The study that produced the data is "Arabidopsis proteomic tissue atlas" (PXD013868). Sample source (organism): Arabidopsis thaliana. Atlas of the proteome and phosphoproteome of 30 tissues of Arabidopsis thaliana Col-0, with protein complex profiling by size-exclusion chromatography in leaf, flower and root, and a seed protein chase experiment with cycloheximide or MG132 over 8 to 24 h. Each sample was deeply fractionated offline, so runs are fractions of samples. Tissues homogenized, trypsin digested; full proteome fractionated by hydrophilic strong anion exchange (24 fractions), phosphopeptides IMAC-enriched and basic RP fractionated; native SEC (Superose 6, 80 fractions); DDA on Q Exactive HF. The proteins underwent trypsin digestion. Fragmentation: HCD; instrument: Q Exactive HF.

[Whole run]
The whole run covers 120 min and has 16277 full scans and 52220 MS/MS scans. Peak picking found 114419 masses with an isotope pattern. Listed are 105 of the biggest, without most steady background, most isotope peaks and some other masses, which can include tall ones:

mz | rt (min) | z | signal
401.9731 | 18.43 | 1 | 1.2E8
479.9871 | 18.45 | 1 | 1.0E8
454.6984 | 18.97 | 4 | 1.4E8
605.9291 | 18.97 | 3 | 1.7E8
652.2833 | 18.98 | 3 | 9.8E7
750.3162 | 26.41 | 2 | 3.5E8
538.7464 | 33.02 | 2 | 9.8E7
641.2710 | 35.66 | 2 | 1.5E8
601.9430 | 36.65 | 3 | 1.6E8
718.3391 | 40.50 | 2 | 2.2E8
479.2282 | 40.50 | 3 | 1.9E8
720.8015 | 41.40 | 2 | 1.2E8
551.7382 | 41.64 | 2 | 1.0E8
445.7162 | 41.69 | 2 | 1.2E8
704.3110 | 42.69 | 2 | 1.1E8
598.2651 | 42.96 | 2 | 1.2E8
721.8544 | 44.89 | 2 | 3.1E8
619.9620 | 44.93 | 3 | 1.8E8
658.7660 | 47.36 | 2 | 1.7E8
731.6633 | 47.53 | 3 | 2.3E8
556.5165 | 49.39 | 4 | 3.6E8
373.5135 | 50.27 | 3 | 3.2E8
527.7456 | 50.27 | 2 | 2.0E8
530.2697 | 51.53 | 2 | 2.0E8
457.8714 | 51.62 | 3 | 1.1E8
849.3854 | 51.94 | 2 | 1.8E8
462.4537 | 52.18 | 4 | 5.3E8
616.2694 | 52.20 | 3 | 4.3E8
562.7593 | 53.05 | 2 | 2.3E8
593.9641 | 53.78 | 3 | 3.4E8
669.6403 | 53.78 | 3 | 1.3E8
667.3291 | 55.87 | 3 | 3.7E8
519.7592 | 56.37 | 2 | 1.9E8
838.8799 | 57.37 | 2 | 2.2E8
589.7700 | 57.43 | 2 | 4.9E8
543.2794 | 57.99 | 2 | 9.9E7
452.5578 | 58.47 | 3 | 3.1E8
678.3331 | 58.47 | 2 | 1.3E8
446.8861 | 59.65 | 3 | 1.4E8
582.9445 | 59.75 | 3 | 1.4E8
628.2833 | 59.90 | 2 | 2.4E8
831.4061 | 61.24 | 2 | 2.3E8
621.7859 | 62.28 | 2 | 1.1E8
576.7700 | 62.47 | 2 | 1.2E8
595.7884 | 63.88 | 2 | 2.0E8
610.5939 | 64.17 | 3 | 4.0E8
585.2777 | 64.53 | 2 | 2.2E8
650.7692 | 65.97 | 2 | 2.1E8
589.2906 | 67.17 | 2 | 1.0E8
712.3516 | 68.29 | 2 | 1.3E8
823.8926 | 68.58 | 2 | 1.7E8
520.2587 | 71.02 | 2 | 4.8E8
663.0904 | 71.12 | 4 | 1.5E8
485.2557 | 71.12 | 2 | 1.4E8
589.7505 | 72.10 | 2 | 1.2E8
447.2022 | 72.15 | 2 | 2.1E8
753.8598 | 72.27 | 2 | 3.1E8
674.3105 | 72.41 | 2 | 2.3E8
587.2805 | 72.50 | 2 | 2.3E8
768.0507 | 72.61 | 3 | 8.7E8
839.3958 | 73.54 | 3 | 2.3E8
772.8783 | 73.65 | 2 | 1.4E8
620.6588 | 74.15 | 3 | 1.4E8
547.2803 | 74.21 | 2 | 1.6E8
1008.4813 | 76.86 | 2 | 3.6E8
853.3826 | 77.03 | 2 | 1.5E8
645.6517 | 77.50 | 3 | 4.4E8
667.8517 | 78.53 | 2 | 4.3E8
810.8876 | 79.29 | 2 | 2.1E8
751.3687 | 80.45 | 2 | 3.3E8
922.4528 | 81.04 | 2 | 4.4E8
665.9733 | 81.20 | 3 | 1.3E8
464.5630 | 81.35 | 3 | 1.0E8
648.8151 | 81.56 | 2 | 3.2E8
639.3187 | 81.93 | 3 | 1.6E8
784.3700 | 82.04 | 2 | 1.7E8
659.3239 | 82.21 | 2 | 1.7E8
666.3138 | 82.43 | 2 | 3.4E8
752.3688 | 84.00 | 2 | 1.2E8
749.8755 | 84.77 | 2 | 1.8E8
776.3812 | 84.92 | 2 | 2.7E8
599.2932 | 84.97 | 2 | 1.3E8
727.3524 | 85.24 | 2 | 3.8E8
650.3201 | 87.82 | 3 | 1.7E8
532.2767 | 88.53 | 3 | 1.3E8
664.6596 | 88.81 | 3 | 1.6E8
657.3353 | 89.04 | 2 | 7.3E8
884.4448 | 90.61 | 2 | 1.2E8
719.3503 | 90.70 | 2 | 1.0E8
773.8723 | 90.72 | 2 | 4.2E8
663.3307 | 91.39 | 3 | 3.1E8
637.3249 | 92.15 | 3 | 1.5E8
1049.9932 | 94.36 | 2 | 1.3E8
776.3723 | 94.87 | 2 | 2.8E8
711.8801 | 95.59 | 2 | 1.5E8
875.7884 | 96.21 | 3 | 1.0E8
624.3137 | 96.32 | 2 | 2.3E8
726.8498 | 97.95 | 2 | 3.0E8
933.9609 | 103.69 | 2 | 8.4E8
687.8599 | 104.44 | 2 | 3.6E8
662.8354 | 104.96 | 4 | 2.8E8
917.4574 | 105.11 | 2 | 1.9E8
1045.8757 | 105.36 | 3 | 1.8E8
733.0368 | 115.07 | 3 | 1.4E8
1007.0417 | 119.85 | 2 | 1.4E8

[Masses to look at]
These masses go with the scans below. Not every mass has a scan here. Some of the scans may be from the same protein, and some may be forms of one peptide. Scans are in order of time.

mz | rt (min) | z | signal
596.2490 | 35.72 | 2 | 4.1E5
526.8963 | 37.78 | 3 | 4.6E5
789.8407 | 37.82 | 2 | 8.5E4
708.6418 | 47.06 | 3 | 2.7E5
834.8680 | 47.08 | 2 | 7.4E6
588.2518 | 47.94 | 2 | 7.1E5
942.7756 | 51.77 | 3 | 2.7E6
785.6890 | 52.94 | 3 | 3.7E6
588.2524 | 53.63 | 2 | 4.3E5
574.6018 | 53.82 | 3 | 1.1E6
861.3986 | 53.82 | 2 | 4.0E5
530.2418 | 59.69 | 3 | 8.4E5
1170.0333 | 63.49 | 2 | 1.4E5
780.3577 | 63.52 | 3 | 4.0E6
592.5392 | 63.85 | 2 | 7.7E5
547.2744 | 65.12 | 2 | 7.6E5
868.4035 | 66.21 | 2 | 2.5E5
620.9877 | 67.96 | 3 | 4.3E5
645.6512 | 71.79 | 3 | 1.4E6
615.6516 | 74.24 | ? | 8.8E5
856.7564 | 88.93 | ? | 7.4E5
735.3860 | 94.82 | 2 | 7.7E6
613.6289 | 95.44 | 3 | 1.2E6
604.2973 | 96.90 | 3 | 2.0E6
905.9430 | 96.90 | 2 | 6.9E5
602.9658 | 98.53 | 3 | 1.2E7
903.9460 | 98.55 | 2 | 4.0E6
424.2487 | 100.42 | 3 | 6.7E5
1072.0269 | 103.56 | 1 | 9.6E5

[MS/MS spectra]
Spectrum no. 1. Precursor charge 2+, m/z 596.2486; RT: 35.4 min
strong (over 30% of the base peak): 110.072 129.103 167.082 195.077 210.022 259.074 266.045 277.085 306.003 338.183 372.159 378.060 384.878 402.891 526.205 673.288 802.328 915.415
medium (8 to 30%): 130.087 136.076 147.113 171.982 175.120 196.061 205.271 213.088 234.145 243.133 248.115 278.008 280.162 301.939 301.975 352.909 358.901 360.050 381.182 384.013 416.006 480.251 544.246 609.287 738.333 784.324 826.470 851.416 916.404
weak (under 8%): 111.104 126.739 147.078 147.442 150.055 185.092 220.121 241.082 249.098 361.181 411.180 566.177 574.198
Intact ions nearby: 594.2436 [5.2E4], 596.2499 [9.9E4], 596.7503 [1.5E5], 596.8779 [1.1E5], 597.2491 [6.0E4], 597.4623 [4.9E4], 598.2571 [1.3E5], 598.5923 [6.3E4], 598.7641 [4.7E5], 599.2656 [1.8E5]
Top hit: EM(+15.99)LEEYM(+15.99)SK
Est. probability: 0.99
Could also be: none
Peak annotations: y1-H2O = 129.103 | y1-NH3 = 130.087 | imm. Y = 136.076 | y1 = 147.113 | b2-CH4SO = 213.088 | y2 = 234.145 | b2-H2O = 259.074 | b2 = 277.085 | b3-H2O = 372.159 | y3 = 381.182 | y4 = 544.246 | y5-CH4SO = 609.287 | y5 = 673.288 | y6-CH4SO = 738.333 | y6-H2O = 784.324 | y6 = 802.328 | y7-CH4SO = 851.416 | y7 = 915.415

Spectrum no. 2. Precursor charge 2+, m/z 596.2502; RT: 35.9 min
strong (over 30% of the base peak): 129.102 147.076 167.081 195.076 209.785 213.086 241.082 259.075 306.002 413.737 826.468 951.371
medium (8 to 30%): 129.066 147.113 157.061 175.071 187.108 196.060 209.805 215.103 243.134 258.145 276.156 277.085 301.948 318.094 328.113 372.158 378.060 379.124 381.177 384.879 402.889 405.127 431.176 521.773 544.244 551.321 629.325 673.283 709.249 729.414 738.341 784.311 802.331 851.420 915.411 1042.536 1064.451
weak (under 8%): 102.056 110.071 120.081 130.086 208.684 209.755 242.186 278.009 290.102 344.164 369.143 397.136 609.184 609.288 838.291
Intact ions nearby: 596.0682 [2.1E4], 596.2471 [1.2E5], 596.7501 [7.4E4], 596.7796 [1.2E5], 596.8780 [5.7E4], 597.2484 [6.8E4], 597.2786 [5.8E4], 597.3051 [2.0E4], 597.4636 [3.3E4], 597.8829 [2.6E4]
Same precursor as scan 1. Shared peaks include that scan's b2, y1, y3, y4, y5, y6 and y7.
Top hit: EM(+15.99)LEEYM(+15.99)SK
Est. probability: 0.99
Could also be: none
Peak annotations: a1 = 102.056 | y1-H2O = 129.102 | y1-NH3 = 130.086 | y1 = 147.113 | b2-CH4SO = 213.086 | b2-H2O = 259.075 | b2 = 277.085 | b3-H2O = 372.158 | y3 = 381.177 | y4 = 544.244 | y5-CH4SO = 609.288 | y5 = 673.283 | y6-H2O = 784.311 | y6 = 802.331 | y7-CH4SO = 851.420 | y7 = 915.411

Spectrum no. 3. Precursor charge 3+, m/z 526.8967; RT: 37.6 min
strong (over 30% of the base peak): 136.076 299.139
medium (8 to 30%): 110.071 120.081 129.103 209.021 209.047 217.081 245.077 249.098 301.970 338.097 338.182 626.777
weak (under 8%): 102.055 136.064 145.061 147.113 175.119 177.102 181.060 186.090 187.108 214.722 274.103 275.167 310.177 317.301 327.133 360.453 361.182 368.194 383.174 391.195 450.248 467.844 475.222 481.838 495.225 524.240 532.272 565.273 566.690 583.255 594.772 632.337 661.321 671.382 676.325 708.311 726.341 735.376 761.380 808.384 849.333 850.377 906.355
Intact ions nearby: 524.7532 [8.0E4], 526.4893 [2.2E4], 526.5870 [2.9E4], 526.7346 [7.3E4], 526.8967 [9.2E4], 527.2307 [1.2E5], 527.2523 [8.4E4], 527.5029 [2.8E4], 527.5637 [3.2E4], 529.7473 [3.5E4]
Top hit: YYSGEEDGLDM(+15.99)RK
Est. probability: 0.99
Could also be: none
Peak annotations: imm. E = 102.055 | y1-H2O = 129.103 | imm. Y = 136.076 | int(SG) = 145.061 | y1 = 147.113 | int(ED-CO) = 217.081 | int(ED) = 245.077 | int(SGE) = 274.103 | a2 = 299.139 | b2 = 327.133 | y6(2+) = 368.194 | y3 = 450.248 | y4 = 565.273 | y10(2+) = 583.255 | y11(2+) = 626.777 | y5-NH3 = 661.321 | y6-CH4SO = 671.382 | y12(2+) = 708.311 | y6 = 735.376

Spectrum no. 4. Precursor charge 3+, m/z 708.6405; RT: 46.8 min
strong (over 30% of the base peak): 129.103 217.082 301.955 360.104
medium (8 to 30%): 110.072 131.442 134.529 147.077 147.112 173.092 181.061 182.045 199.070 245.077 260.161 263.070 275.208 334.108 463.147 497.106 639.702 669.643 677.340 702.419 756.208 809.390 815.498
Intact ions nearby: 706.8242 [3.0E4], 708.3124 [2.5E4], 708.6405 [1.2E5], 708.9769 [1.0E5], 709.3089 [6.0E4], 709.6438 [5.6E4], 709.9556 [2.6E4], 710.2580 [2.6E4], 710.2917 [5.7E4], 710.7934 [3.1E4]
Top hit: DEDM(+15.99)AEPDNM(+15.99)EIDAQIKK
Est. probability: 0.90
Could also be: none
Peak annotations: y1-H2O = 129.103 | y1 = 147.112 | a2 = 217.082 | b2 = 245.077 | y2 = 275.208 | int(DM(+15.99)A) = 334.108 | b3 = 360.104 | int(EDM(+15.99)A) = 463.147 | y6 = 702.419 | y14(2+) = 809.390 | y7 = 815.498

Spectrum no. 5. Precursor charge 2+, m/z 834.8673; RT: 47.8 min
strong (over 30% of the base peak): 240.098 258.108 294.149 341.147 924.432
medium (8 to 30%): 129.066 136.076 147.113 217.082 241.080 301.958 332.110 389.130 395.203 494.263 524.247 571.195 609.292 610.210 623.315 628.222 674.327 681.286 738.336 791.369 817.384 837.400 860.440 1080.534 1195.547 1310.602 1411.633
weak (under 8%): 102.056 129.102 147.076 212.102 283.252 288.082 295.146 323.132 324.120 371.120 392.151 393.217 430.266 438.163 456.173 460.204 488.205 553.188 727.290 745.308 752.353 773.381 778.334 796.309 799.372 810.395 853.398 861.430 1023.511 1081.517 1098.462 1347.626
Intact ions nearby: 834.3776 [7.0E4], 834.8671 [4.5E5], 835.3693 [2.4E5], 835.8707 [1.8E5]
Top hit: EQTDDGVSVEDTVM(+15.99)K
Est. probability: 0.99
Could also be: none
Peak annotations: a1 = 102.056 | y1-H2O = 129.102 | y1 = 147.113 | int(TD) = 217.082 | b2-H2O = 240.098 | b2-NH3 = 241.080 | b2 = 258.108 | int(DDG) = 288.082 | y2 = 294.149 | int(TDD) = 332.110 | b3-H2O = 341.147 | int(TDDG) = 389.130 | y3 = 393.217 | y4-CH4SO = 430.266 | b4-H2O = 456.173 | y4 = 494.263 | b5-H2O = 571.195 | y5 = 609.292 | b6-H2O = 628.222 | b7-H2O = 727.290 | y6 = 738.336 | b7 = 745.308 | y7 = 837.400 | y8-CH4SO = 860.440 | y8 = 924.432 | y9 = 1023.511 | y10 = 1080.534 | y11 = 1195.547 | y12 = 1310.602 | y13-CH4SO = 1347.626 | y13 = 1411.633

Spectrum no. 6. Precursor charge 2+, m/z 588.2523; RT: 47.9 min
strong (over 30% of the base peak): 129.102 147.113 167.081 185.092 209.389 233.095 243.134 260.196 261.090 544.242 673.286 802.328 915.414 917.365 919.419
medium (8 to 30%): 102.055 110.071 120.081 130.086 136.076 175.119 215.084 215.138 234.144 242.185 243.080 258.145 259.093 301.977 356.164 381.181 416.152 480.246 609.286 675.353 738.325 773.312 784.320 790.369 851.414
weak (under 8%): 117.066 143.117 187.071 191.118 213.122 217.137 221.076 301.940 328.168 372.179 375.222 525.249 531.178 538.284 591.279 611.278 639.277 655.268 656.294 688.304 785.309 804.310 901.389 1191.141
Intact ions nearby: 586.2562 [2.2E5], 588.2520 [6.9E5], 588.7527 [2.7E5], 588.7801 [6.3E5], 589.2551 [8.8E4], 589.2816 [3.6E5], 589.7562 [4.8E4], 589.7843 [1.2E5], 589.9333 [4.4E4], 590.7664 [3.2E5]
Compared with scan 1, the neutral mass is about 15.99 Da lighter. Recurring here: scan 1's y1, y2, y3, y4, y5, y6 and y7. Shifted by that mass: that scan's b2 to 261.090.
Top hit: EMLEEYM(+15.99)SK
Est. probability: 0.99
Could also be: none
Peak annotations: a1 = 102.055 | y1-H2O = 129.102 | y1-NH3 = 130.086 | imm. Y = 136.076 | y1 = 147.113 | int(LE-CO) = 215.138 | a2 = 233.095 | y2 = 234.144 | b2-H2O = 243.080 | int(LE) = 243.134 | int(EE) = 259.093 | b2 = 261.090 | b3-H2O = 356.164 | int(LEE) = 372.179 | y3 = 381.181 | y4-CH4SO = 480.246 | y4 = 544.242 | y5-CH4SO = 609.286 | y5-H2O = 655.268 | y5 = 673.286 | y6-CH4SO = 738.325 | y6-H2O = 784.320 | y6-NH3 = 785.309 | y6 = 802.328 | y7-CH4SO = 851.414 | y7 = 915.414
Another precursor seems to contribute: SGLEDHYDLK (2+), giving b3 = 258.145 | y2 = 260.196 | y3 = 375.222 | y4 = 538.284 | b6 = 639.277 | y6 = 790.369 | b8 = 917.365 | y7 = 919.419

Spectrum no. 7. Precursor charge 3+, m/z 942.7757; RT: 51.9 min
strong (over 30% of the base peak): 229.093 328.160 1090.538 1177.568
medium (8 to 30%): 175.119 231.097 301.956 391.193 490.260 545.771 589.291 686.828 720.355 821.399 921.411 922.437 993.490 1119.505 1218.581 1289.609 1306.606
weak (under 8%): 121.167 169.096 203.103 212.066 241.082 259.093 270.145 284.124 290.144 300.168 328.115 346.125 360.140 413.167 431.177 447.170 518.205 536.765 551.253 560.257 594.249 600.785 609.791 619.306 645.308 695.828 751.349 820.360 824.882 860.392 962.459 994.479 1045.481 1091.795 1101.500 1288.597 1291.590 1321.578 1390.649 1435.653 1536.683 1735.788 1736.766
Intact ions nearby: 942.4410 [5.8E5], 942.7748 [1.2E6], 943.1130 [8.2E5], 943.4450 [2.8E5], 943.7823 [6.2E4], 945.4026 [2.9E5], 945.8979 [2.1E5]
Top hit: NNVPEHETPTVATEESPATTTEVTDR selected as M+1
Est. probability: 0.90
Could also be: none
Peak annotations: int(PA) = 169.096 | y1 = 175.119 | int(TT) = 203.103 | b2-NH3 = 212.066 | b2 = 229.093 | int(ET) = 231.097 | int(EE-H2O) = 241.082 | int(EE) = 259.093 | int(PAT) = 270.145 | y2 = 290.144 | a3 = 300.168 | int(EES-H2O) = 328.115 | b3 = 328.160 | int(EES) = 346.125 | int(TEE) = 360.140 | y3 = 391.193 | int(ATEE) = 431.177 | int(TEES) = 447.170 | y4 = 490.260 | y10-H2O(2+) = 536.765 | y10(2+) = 545.771 | b10-H2O(2+) = 551.253 | b10(2+) = 560.257 | y11(2+) = 589.291 | int(PEHET) = 594.249 | b11-H2O(2+) = 600.785 | b11(2+) = 609.791 | y5 = 619.306 | b12(2+) = 645.308 | b13-H2O(2+) = 686.828 | b13(2+) = 695.828 | y6 = 720.355 | b14-H2O(2+) = 751.349 | b7 = 820.360 | y7 = 821.399 | b15(2+) = 824.882 | b8 = 921.411 | y8 = 922.437 | y9 = 993.490 | y19-H2O(2+) = 994.479 | y10 = 1090.538 | b10-H2O = 1101.500 | b10 = 1119.505 | y11 = 1177.568 | b11 = 1218.581 | y12-H2O = 1288.597 | b12 = 1289.609 | y12 = 1306.606 | b13 = 1390.649 | y13 = 1435.653 | y14 = 1536.683 | b16 = 1735.788

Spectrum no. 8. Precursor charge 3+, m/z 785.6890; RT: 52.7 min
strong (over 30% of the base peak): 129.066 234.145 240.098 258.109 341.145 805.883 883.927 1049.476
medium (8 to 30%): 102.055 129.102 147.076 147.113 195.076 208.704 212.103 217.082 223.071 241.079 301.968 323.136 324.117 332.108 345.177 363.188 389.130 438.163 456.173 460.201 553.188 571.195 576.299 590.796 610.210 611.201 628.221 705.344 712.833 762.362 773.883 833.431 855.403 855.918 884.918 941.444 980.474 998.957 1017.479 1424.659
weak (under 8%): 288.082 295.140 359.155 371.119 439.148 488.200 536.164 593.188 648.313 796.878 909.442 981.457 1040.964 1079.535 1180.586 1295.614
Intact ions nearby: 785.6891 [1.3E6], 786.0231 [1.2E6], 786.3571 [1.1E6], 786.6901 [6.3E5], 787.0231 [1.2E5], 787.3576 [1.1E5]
Against scan 5, the neutral mass is about 686.33 Da heavier. Recurring here: that scan's b2 and y1. Moved by the same mass: scan 5's y2 to 980.474 (y8 here), y3 to 1079.535 (y9 here), y4 to 1180.586 (y10 here), y5 to 1295.614 (y11 here), y6 to 1424.659 (y12 here).
Top hit: EQTDDGVSVEDTVM(+15.99)KENVESK
Est. probability: 0.99
Could also be: none
Peak annotations: a1 = 102.055 | y1-H2O = 129.102 | y1 = 147.113 | int(TD) = 217.082 | y2 = 234.145 | b2-H2O = 240.098 | b2-NH3 = 241.079 | b2 = 258.109 | int(DDG) = 288.082 | int(TDD) = 332.108 | b3-H2O = 341.145 | y3-H2O = 345.177 | b3 = 359.155 | y3 = 363.188 | int(TDDG) = 389.130 | b4-H2O = 456.173 | b5-H2O = 571.195 | y5 = 576.299 | y10(2+) = 590.796 | b6-H2O = 628.221 | y11(2+) = 648.313 | y6 = 705.344 | y12(2+) = 712.833 | y13(2+) = 762.362 | y14-CH4SO(2+) = 773.883 | y14-H2O(2+) = 796.878 | y14(2+) = 805.883 | y7 = 833.431 | y16(2+) = 883.927 | y17-CH4SO(2+) = 909.442 | y17(2+) = 941.444 | y8 = 980.474 | y18(2+) = 998.957 | y19-CH4SO(2+) = 1017.479 | y19-NH3(2+) = 1040.964 | y19(2+) = 1049.476 | y9 = 1079.535 | y10 = 1180.586 | y11 = 1295.614 | y12 = 1424.659

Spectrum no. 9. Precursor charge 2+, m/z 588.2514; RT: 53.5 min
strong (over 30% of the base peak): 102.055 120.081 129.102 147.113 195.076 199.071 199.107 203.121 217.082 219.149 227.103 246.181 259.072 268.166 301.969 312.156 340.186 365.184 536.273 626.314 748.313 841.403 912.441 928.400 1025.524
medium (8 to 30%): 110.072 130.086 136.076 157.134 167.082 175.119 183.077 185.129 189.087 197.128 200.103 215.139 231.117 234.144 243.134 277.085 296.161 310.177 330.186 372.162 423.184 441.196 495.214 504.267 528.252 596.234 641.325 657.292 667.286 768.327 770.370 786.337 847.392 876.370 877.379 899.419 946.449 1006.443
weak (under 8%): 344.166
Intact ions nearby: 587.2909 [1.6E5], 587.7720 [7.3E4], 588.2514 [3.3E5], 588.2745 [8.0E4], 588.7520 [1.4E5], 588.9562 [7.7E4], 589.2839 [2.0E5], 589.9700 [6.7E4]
Compared with scan 1, the neutral mass is about 15.99 Da lighter. Recurring here: scan 1's b2, y1 and y2. Moved by the same mass: that scan's y3 to 365.184, y4 to 528.252, y5 to 657.292, y6 to 786.337, y7 to 899.419.
Top hit: EM(+15.99)LEEYMSK
Est. probability: 0.99
Could also be: none
Peak annotations: a1 = 102.055 | y1-H2O = 129.102 | y1-NH3 = 130.086 | imm. Y = 136.076 | y1 = 147.113 | y2 = 234.144 | b2-H2O = 259.072 | b2 = 277.085 | y3 = 365.184 | b3-H2O = 372.162 | y4 = 528.252 | y5 = 657.292 | y6-H2O = 768.327 | y6 = 786.337 | y7 = 899.419

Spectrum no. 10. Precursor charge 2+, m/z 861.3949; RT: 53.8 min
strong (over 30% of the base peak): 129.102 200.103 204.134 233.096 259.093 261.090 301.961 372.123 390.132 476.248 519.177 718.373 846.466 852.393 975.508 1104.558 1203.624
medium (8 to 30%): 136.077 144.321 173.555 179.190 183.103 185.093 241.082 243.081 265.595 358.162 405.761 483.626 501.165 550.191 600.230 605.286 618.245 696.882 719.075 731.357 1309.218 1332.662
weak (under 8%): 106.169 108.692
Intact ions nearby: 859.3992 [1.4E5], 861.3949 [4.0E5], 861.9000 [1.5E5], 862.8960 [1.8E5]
Top hit: EMEEVEEKLESGQGK
Est. probability: 0.99
Could also be: none
Peak annotations: y1-H2O = 129.102 | y2 = 204.134 | a2 = 233.096 | int(EE-H2O) = 241.082 | b2-H2O = 243.081 | int(EE) = 259.093 | b2 = 261.090 | int(EEV) = 358.162 | b3-H2O = 372.123 | b3 = 390.132 | y5 = 476.248 | b4-H2O = 501.165 | b4 = 519.177 | b5-H2O = 600.230 | y6 = 605.286 | b5 = 618.245 | y7 = 718.373 | y13(2+) = 731.357 | y8 = 846.466 | p-H2O(2+) = 852.393 | y9 = 975.508 | y10 = 1104.558 | y11 = 1203.624 | y12 = 1332.662

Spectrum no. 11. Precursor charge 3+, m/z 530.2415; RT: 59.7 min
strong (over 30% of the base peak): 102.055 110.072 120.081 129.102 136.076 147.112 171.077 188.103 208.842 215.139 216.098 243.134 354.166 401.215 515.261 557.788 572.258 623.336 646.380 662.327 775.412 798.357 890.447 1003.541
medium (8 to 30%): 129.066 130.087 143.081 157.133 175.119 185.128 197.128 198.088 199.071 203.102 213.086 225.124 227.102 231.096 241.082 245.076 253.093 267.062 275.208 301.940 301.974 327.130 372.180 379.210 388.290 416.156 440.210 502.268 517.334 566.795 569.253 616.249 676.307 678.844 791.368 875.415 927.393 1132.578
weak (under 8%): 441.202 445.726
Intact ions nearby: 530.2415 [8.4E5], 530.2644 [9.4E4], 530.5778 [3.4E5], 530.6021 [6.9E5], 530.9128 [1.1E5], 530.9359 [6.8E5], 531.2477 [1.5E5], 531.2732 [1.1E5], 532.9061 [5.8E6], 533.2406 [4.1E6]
Top hit: RWNDPEEFNPER
Est. probability: 0.99
Could also be: none
Peak annotations: imm. E = 102.055 | imm. F = 120.081 | y1 = 175.119 | int(NDP) = 327.130 | y3 = 401.215 | int(WND) = 416.156 | b3-NH3 = 440.210 | y4 = 515.261 | b4 = 572.258 | y5 = 662.327 | y6 = 791.368 | b6 = 798.357 | b7 = 927.393
Another precursor seems to contribute: NTELELDEEELKK (3+), giving y1 = 147.112 | b2 = 216.098 | y2 = 275.208 | y3 = 388.290 | y4 = 517.334 | y5 = 646.380 | y7 = 890.447 | y9 = 1132.578

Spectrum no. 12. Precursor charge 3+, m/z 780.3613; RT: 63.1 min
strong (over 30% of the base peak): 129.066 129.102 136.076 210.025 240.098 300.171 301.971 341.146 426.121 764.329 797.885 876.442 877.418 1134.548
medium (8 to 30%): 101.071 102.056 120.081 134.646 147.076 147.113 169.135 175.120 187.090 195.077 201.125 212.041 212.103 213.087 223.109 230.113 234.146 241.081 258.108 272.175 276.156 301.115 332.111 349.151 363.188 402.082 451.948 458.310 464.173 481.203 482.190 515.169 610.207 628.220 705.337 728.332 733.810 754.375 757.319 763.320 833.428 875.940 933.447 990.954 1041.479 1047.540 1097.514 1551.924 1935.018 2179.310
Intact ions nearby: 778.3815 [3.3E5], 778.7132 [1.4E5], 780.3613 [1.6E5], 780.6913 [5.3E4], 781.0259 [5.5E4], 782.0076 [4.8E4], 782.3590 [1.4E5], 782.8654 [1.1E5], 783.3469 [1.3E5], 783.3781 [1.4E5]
Relative to scan 8, the neutral mass is about 15.98 Da lighter. The peaks in common include that scan's b2, y1, y2, y3, y6 and y7. Moved by the same mass, divided by the ion's charge: that scan's y13(2+) to 754.375, y14(2+) to 797.885, y16(2+) to 875.940, y17(2+) to 933.447, y18(2+) to 990.954.
Top hit: EQTDDGVSVEDTVMKENVESK
Est. probability: 0.90
Could also be: none
Peak annotations: imm. Q = 101.071 | a1 = 102.056 | y1-H2O = 129.102 | y1 = 147.113 | a2 = 230.113 | y2 = 234.146 | b2-H2O = 240.098 | b2-NH3 = 241.081 | b2 = 258.108 | int(TDD) = 332.111 | b3-H2O = 341.146 | y3 = 363.188 | b6-H2O = 628.220 | y6 = 705.337 | y13(2+) = 754.375 | y14(2+) = 797.885 | y7 = 833.428 | y16(2+) = 875.940 | y17(2+) = 933.447 | y18(2+) = 990.954 | y19(2+) = 1041.479

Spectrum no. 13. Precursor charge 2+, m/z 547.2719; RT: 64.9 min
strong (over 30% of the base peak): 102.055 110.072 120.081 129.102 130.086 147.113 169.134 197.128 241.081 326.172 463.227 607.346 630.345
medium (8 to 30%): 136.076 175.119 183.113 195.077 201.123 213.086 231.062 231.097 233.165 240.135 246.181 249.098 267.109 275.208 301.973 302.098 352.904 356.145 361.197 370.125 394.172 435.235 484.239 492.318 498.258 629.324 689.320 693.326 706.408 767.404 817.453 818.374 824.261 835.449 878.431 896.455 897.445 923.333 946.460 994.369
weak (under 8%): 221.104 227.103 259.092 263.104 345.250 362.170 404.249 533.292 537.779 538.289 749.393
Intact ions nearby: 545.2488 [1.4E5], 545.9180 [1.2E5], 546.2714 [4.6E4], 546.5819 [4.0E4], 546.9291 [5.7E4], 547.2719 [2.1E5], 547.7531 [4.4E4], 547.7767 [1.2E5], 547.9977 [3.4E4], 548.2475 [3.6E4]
Top hit: EEEVDFVVK
Est. probability: 0.98
Could also be: none
Peak annotations: a1 = 102.055 | imm. F = 120.081 | y1-H2O = 129.102 | y1-NH3 = 130.086 | y1 = 147.113 | a2 = 231.097 | b2-H2O = 241.081 | y2 = 246.181 | b2 = 259.092 | y3 = 345.250 | int(VDF) = 362.170 | b3-H2O = 370.125 | y4 = 492.318 | y5 = 607.346 | y6 = 706.408 | y7-H2O = 817.453 | y7 = 835.449

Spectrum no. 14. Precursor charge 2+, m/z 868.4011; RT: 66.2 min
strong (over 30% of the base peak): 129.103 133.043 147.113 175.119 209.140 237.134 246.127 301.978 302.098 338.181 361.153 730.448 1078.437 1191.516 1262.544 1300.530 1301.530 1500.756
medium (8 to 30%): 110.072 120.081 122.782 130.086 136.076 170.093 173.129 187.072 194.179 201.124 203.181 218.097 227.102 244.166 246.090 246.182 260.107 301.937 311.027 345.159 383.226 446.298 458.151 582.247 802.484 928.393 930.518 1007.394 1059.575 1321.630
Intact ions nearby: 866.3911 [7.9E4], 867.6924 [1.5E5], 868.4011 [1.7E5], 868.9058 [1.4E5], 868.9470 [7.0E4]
Top hit: GEDIDM(+15.99)EEAGNISIVK
Est. probability: 0.90
Could also be: none
Peak annotations: y1-H2O = 129.103 | y1-NH3 = 130.086 | y1 = 147.113 | b2 = 187.072 | y2 = 246.182 | b3 = 302.098 | y4 = 446.298 | y7 = 730.448 | y9 = 930.518 | y10 = 1059.575 | y12 = 1321.630

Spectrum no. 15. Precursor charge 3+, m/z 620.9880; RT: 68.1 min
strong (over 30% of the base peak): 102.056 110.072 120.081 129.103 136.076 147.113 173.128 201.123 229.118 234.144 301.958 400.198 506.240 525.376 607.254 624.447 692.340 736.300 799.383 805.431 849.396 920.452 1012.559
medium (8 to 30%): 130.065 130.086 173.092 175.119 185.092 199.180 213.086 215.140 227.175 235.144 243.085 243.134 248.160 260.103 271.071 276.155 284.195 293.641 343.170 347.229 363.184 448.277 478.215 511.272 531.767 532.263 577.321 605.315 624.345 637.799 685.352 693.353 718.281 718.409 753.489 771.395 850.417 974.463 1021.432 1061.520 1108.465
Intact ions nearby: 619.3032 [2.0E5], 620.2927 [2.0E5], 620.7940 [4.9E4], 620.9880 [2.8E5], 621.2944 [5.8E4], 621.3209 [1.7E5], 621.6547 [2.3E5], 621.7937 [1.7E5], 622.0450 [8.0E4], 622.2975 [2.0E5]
Top hit: KILGIVESGDIEEDESK
Est. probability: 0.99
Could also be: none
Peak annotations: imm. E = 102.056 | y1-H2O = 129.103 | y1-NH3 = 130.086 | y1 = 147.113 | y3-H2O(2+) = 173.092 | y2 = 234.144 | int(ILG) = 284.195 | y3 = 363.184 | y4 = 478.215 | b5 = 525.376 | y5 = 607.254 | b6 = 624.447 | y6-H2O = 718.281 | y6 = 736.300 | b7 = 753.489 | y7 = 849.396 | b10 = 1012.559 | y9 = 1021.432 | y10 = 1108.465

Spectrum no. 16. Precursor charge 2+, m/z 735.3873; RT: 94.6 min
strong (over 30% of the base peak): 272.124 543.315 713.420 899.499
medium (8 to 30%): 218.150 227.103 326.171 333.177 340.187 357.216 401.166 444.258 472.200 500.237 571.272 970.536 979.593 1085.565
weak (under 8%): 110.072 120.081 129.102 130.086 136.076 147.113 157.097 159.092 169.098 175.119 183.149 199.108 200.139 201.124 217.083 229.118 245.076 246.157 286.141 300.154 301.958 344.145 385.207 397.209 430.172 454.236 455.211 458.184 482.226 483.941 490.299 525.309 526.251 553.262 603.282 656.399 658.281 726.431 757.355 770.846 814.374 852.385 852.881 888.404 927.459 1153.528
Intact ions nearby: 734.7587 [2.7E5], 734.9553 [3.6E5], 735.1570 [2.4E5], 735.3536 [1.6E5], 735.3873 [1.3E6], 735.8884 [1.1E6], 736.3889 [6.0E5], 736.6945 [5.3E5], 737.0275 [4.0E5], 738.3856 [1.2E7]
Top hit: VGDLDAWGIPIDAK
Est. probability: 0.99
Could also be: none
Peak annotations: a2 = 129.102 | y1-NH3 = 130.086 | y1 = 147.113 | b2 = 157.097 | imm. W = 159.092 | y2-H2O = 200.139 | y2-NH3 = 201.124 | y2 = 218.150 | int(DL) = 229.118 | b3 = 272.124 | int(GDL) = 286.141 | int(LDA) = 300.154 | int(PID) = 326.171 | y3 = 333.177 | int(DLD) = 344.145 | y7(2+) = 357.216 | b4 = 385.207 | int(PIDA) = 397.209 | int(GDLD) = 401.166 | int(DAWG) = 430.172 | b5-H2O = 482.226 | b5 = 500.237 | y5-H2O = 525.309 | y5 = 543.315 | b6-H2O = 553.262 | b6 = 571.272 | y6 = 656.399 | y7 = 713.420 | b7 = 757.355 | b8 = 814.374 | y8 = 899.499 | b9 = 927.459 | y9 = 970.536 | y10 = 1085.565

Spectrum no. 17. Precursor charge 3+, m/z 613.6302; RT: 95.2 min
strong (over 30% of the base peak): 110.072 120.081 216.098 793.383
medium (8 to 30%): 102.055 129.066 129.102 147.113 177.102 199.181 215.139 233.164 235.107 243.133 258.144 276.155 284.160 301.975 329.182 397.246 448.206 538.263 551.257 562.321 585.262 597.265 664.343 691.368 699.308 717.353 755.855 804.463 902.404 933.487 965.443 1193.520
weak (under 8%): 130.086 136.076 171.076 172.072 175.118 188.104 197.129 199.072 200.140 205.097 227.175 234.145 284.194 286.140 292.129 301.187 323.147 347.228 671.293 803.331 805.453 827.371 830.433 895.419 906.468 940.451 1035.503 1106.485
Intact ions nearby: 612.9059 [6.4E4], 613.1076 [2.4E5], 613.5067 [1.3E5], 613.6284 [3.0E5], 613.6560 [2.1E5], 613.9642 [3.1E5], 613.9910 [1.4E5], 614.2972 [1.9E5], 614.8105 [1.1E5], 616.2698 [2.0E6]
Top hit: TNILGFSGFVW(+31.99)HGDEK
Est. probability: 0.90
Could also be: none
Peak annotations: imm. E = 102.055 | imm. H = 110.072 | imm. F = 120.081 | y1-H2O = 129.102 | y1-NH3 = 130.086 | y1 = 147.113 | int(GF-CO) = 177.102 | a2 = 188.104 | b2-NH3 = 199.072 | int(IL-CO) = 199.181 | int(GF) = 205.097 | b2 = 216.098 | int(IL) = 227.175 | int(FS) = 235.107 | y2-H2O = 258.144 | y2 = 276.155 | int(ILG) = 284.194 | int(GFS) = 292.129 | a3 = 301.187 | b3 = 329.182 | y4 = 448.206 | y5 = 585.262 | y10(2+) = 597.265 | y12(2+) = 699.308 | y13(2+) = 755.855 | y6 = 803.331 | y7 = 902.404 | y9 = 1106.485 | y10 = 1193.520

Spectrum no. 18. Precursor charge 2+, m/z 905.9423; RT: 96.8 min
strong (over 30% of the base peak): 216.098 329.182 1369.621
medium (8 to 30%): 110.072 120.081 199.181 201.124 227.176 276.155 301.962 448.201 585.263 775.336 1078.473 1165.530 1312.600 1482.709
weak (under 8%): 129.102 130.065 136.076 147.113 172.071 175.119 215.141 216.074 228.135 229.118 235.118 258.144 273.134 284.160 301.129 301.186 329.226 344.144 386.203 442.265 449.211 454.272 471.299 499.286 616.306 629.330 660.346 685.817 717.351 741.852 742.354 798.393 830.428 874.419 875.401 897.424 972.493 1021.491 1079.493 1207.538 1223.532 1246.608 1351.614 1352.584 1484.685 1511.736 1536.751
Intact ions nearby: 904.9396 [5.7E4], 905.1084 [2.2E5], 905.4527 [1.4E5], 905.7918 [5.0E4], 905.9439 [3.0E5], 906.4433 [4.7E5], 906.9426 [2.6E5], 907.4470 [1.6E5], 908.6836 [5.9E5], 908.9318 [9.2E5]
Against scan 17, the neutral mass is about 28.00 Da lighter. Recurring here: scan 17's b2, b3, y1, y2, y4 and y5. Moved by the same mass, divided by the ion's charge: scan 17's y6 to 775.336, y7 to 874.419, y10 to 1165.530, y13(2+) to 741.852.
Top hit: TNILGFSGFVW(+3.99)HGDEK
Est. probability: 0.90
Could also be: none
Peak annotations: imm. H = 110.072 | imm. F = 120.081 | y1-H2O = 129.102 | y1 = 147.113 | int(IL-CO) = 199.181 | b2 = 216.098 | int(IL) = 227.176 | int(NI) = 228.135 | y2-H2O = 258.144 | y2 = 276.155 | a3 = 301.186 | b3 = 329.182 | b4 = 442.265 | y4 = 448.201 | b5 = 499.286 | y5 = 585.263 | b6-NH3 = 629.330 | y13(2+) = 741.852 | y13(2+) isotope = 742.354 | y6 = 775.336 | y14(2+) = 798.393 | y7 = 874.419 | p-NH3(2+) = 897.424 | y8 = 1021.491 | y10 = 1165.530 | y11 = 1312.600 | y12-H2O = 1351.614 | y12-NH3 = 1352.584 | y12 = 1369.621 | y13 = 1482.709

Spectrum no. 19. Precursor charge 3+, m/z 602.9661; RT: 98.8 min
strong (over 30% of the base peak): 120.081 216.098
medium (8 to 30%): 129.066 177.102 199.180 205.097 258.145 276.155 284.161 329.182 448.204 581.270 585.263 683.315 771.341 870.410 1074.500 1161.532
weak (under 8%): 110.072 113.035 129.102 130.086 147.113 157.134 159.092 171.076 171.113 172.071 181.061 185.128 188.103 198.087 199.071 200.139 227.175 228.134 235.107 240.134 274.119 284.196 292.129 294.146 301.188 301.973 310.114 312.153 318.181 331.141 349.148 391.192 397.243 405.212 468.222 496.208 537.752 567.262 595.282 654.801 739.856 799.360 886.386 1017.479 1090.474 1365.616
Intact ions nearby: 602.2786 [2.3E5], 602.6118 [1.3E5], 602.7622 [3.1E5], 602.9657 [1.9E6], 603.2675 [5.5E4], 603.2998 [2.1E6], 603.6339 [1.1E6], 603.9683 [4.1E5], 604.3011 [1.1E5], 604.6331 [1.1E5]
Compared with scan 18, this peptide measures about 3.99 Da lighter. Recurring here: that scan's b2, b3, y1, y2, y4 and y5. Moved by the same mass: scan 18's y6 to 771.341, y7 to 870.410, y8 to 1017.479, y10 to 1161.532, y12 to 1365.616.
Top hit: TNILGFSGFVWHGDEK
Est. probability: 0.99
Could also be: none
Peak annotations: imm. H = 110.072 | imm. F = 120.081 | y1-H2O = 129.102 | y1-NH3 = 130.086 | y1 = 147.113 | imm. W = 159.092 | int(LG) = 171.113 | int(GF-CO) = 177.102 | a2 = 188.103 | b2-H2O = 198.087 | b2-NH3 = 199.071 | int(IL-CO) = 199.180 | int(NI-CO) = 200.139 | int(GF) = 205.097 | b2 = 216.098 | int(IL) = 227.175 | int(NI) = 228.134 | int(FS) = 235.107 | y2-H2O = 258.145 | int(GFS-H2O) = 274.119 | y2 = 276.155 | int(ILG) = 284.196 | int(GFS) = 292.129 | a3 = 301.188 | int(HGD) = 310.114 | b3-NH3 = 312.153 | int(LGF) = 318.181 | b3 = 329.182 | int(GFSG) = 349.148 | int(LGFS) = 405.212 | y4 = 448.204 | y9(2+) = 537.752 | y10(2+) = 581.270 | y5 = 585.263 | y11(2+) = 654.801 | y12(2+) = 683.315 | y13(2+) = 739.856 | y6 = 771.341 | y7 = 870.410 | y8 = 1017.479 | y9 = 1074.500 | y10 = 1161.532 | y12 = 1365.616

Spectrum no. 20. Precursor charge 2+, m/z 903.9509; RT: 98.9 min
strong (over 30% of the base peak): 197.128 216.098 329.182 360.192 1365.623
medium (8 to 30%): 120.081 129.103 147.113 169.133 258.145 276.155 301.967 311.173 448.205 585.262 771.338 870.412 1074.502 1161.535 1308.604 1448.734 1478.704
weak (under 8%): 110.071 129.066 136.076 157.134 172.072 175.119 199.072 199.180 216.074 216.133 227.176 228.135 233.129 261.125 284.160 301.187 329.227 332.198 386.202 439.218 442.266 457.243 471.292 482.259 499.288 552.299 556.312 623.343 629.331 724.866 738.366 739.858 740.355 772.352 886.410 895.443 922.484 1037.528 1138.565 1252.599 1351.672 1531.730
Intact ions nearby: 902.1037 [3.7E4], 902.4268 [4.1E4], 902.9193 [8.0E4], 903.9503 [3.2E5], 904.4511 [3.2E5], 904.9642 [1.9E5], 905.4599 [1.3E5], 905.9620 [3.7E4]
The same neutral mass as scan 19, at another charge and at about the same time. The peaks in common include scan 19's y4, y5, y6, y7, y9, y10, y12 and y13(2+).
Top hit: TNILGFSGFVWHGDEK
Est. probability: 0.90
Could also be: none
Peak annotations: imm. H = 110.071 | imm. F = 120.081 | y1-H2O = 129.103 | y1 = 147.113 | b2-NH3 = 199.072 | int(IL-CO) = 199.180 | b2 = 216.098 | int(IL) = 227.176 | int(NI) = 228.135 | y2-H2O = 258.145 | y2 = 276.155 | a3 = 301.187 | b3-H2O = 311.173 | b3 = 329.182 | b4 = 442.266 | y4 = 448.205 | a5 = 471.292 | b5-NH3 = 482.259 | b5 = 499.288 | y5 = 585.262 | b6-NH3 = 629.331 | y13(2+) = 739.858 | y6 = 771.338 | y7 = 870.412 | y9 = 1074.502 | y10 = 1161.535 | y11 = 1308.604 | y12 = 1365.623 | y13 = 1478.704 | b14 = 1531.730

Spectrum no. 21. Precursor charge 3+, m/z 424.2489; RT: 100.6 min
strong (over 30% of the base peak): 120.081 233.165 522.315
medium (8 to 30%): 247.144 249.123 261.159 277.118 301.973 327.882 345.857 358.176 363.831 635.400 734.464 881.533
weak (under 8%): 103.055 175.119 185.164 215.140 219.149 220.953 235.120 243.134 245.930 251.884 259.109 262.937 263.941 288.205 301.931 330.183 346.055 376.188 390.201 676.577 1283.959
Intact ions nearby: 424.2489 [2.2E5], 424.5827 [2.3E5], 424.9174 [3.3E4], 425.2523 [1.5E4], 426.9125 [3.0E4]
Top hit: FLEFVLPHIR
Est. probability: 0.99
Could also be: none
Peak annotations: imm. F = 120.081 | y1 = 175.119 | int(LE-CO) = 215.140 | int(FV-CO) = 219.149 | a2 = 233.165 | int(PH) = 235.120 | int(LE) = 243.134 | int(FV) = 247.144 | int(EF-CO) = 249.123 | int(EF-H2O) = 259.109 | b2 = 261.159 | int(EF) = 277.118 | y2 = 288.205 | int(EFV-H2O) = 358.176 | int(EFV) = 376.188 | b3 = 390.201 | y4 = 522.315 | y5 = 635.400 | y6 = 734.464 | y7 = 881.533

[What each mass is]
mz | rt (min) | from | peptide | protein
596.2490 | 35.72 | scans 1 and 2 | EM(+15.99)LEEYM(+15.99)SK | NAB domain-containing protein (A0A5S9WRX0)
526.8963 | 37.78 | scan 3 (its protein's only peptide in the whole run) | YYSGEEDGLDM(+15.99)RK | NAA20 (rests on one peptide)
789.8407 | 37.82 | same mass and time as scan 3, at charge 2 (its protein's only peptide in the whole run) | YYSGEEDGLDM(+15.99)RK | NAA20 (rests on one peptide)
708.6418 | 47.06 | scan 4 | DEDM(+15.99)AEPDNM(+15.99)EIDAQIKK | DEK3
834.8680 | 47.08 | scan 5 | EQTDDGVSVEDTVM(+15.99)K | DEK3
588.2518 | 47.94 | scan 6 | EMLEEYM(+15.99)SK | NAB domain-containing protein (A0A5S9WRX0)
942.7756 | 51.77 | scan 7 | NNVPEHETPTVATEESPATTTEVTDR selected as M+1 | COR47
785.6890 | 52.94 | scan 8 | EQTDDGVSVEDTVM(+15.99)KENVESK | DEK3
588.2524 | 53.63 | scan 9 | EM(+15.99)LEEYMSK | NAB domain-containing protein (A0A5S9WRX0)
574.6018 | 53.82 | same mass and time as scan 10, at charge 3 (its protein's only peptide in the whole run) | EMEEVEEKLESGQGK | At5g36290 (rests on one peptide)
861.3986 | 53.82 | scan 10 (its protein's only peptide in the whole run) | EMEEVEEKLESGQGK | At5g36290 (rests on one peptide)
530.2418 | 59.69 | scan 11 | RWNDPEEFNPER | CYP71B2
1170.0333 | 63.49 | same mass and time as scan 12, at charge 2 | EQTDDGVSVEDTVMKENVESK | DEK3
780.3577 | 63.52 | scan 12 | EQTDDGVSVEDTVMKENVESK | DEK3
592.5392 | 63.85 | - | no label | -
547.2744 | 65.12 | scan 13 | EEEVDFVVK | CYP71B2
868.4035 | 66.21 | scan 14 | GEDIDM(+15.99)EEAGNISIVK | CYP71B2
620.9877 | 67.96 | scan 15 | KILGIVESGDIEEDESK | NAB domain-containing protein (A0A5S9WRX0)
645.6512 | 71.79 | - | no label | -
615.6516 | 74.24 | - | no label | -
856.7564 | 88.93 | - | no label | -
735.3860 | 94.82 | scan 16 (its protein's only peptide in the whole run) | VGDLDAWGIPIDAK | ENODL8 (rests on one peptide)
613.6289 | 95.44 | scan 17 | TNILGFSGFVW(+31.99)HGDEK | DEK3
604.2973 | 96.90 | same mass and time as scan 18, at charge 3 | TNILGFSGFVW(+3.99)HGDEK | DEK3
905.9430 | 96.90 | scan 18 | TNILGFSGFVW(+3.99)HGDEK | DEK3
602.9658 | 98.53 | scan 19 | TNILGFSGFVWHGDEK | DEK3
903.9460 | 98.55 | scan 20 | TNILGFSGFVWHGDEK | DEK3
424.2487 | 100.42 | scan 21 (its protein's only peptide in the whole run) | FLEFVLPHIR | AER (rests on one peptide)
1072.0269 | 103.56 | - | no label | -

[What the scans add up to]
- Scans 1, 2, 6, 9 and 15: 2 peptides of NAB domain-containing protein (At1g64330, A0A5S9WRX0). These scans cover residues 39-55 and 307-315 of its 555 residues.
- Scans 4, 5, 8, 12, 17, 18, 19 and 20: 4 peptides of DEK domain-containing chromatin-associated protein 3 (DEK3, Q9SUA1). These scans cover residues 43-60, 113-133 and 390-405 of its 763 residues.
- Scans 11, 13 and 14: 3 peptides of Cytochrome P450 71B2 (CYP71B2, O65788). These scans cover residues 148-156, 408-419 and 475-490 of its 502 residues.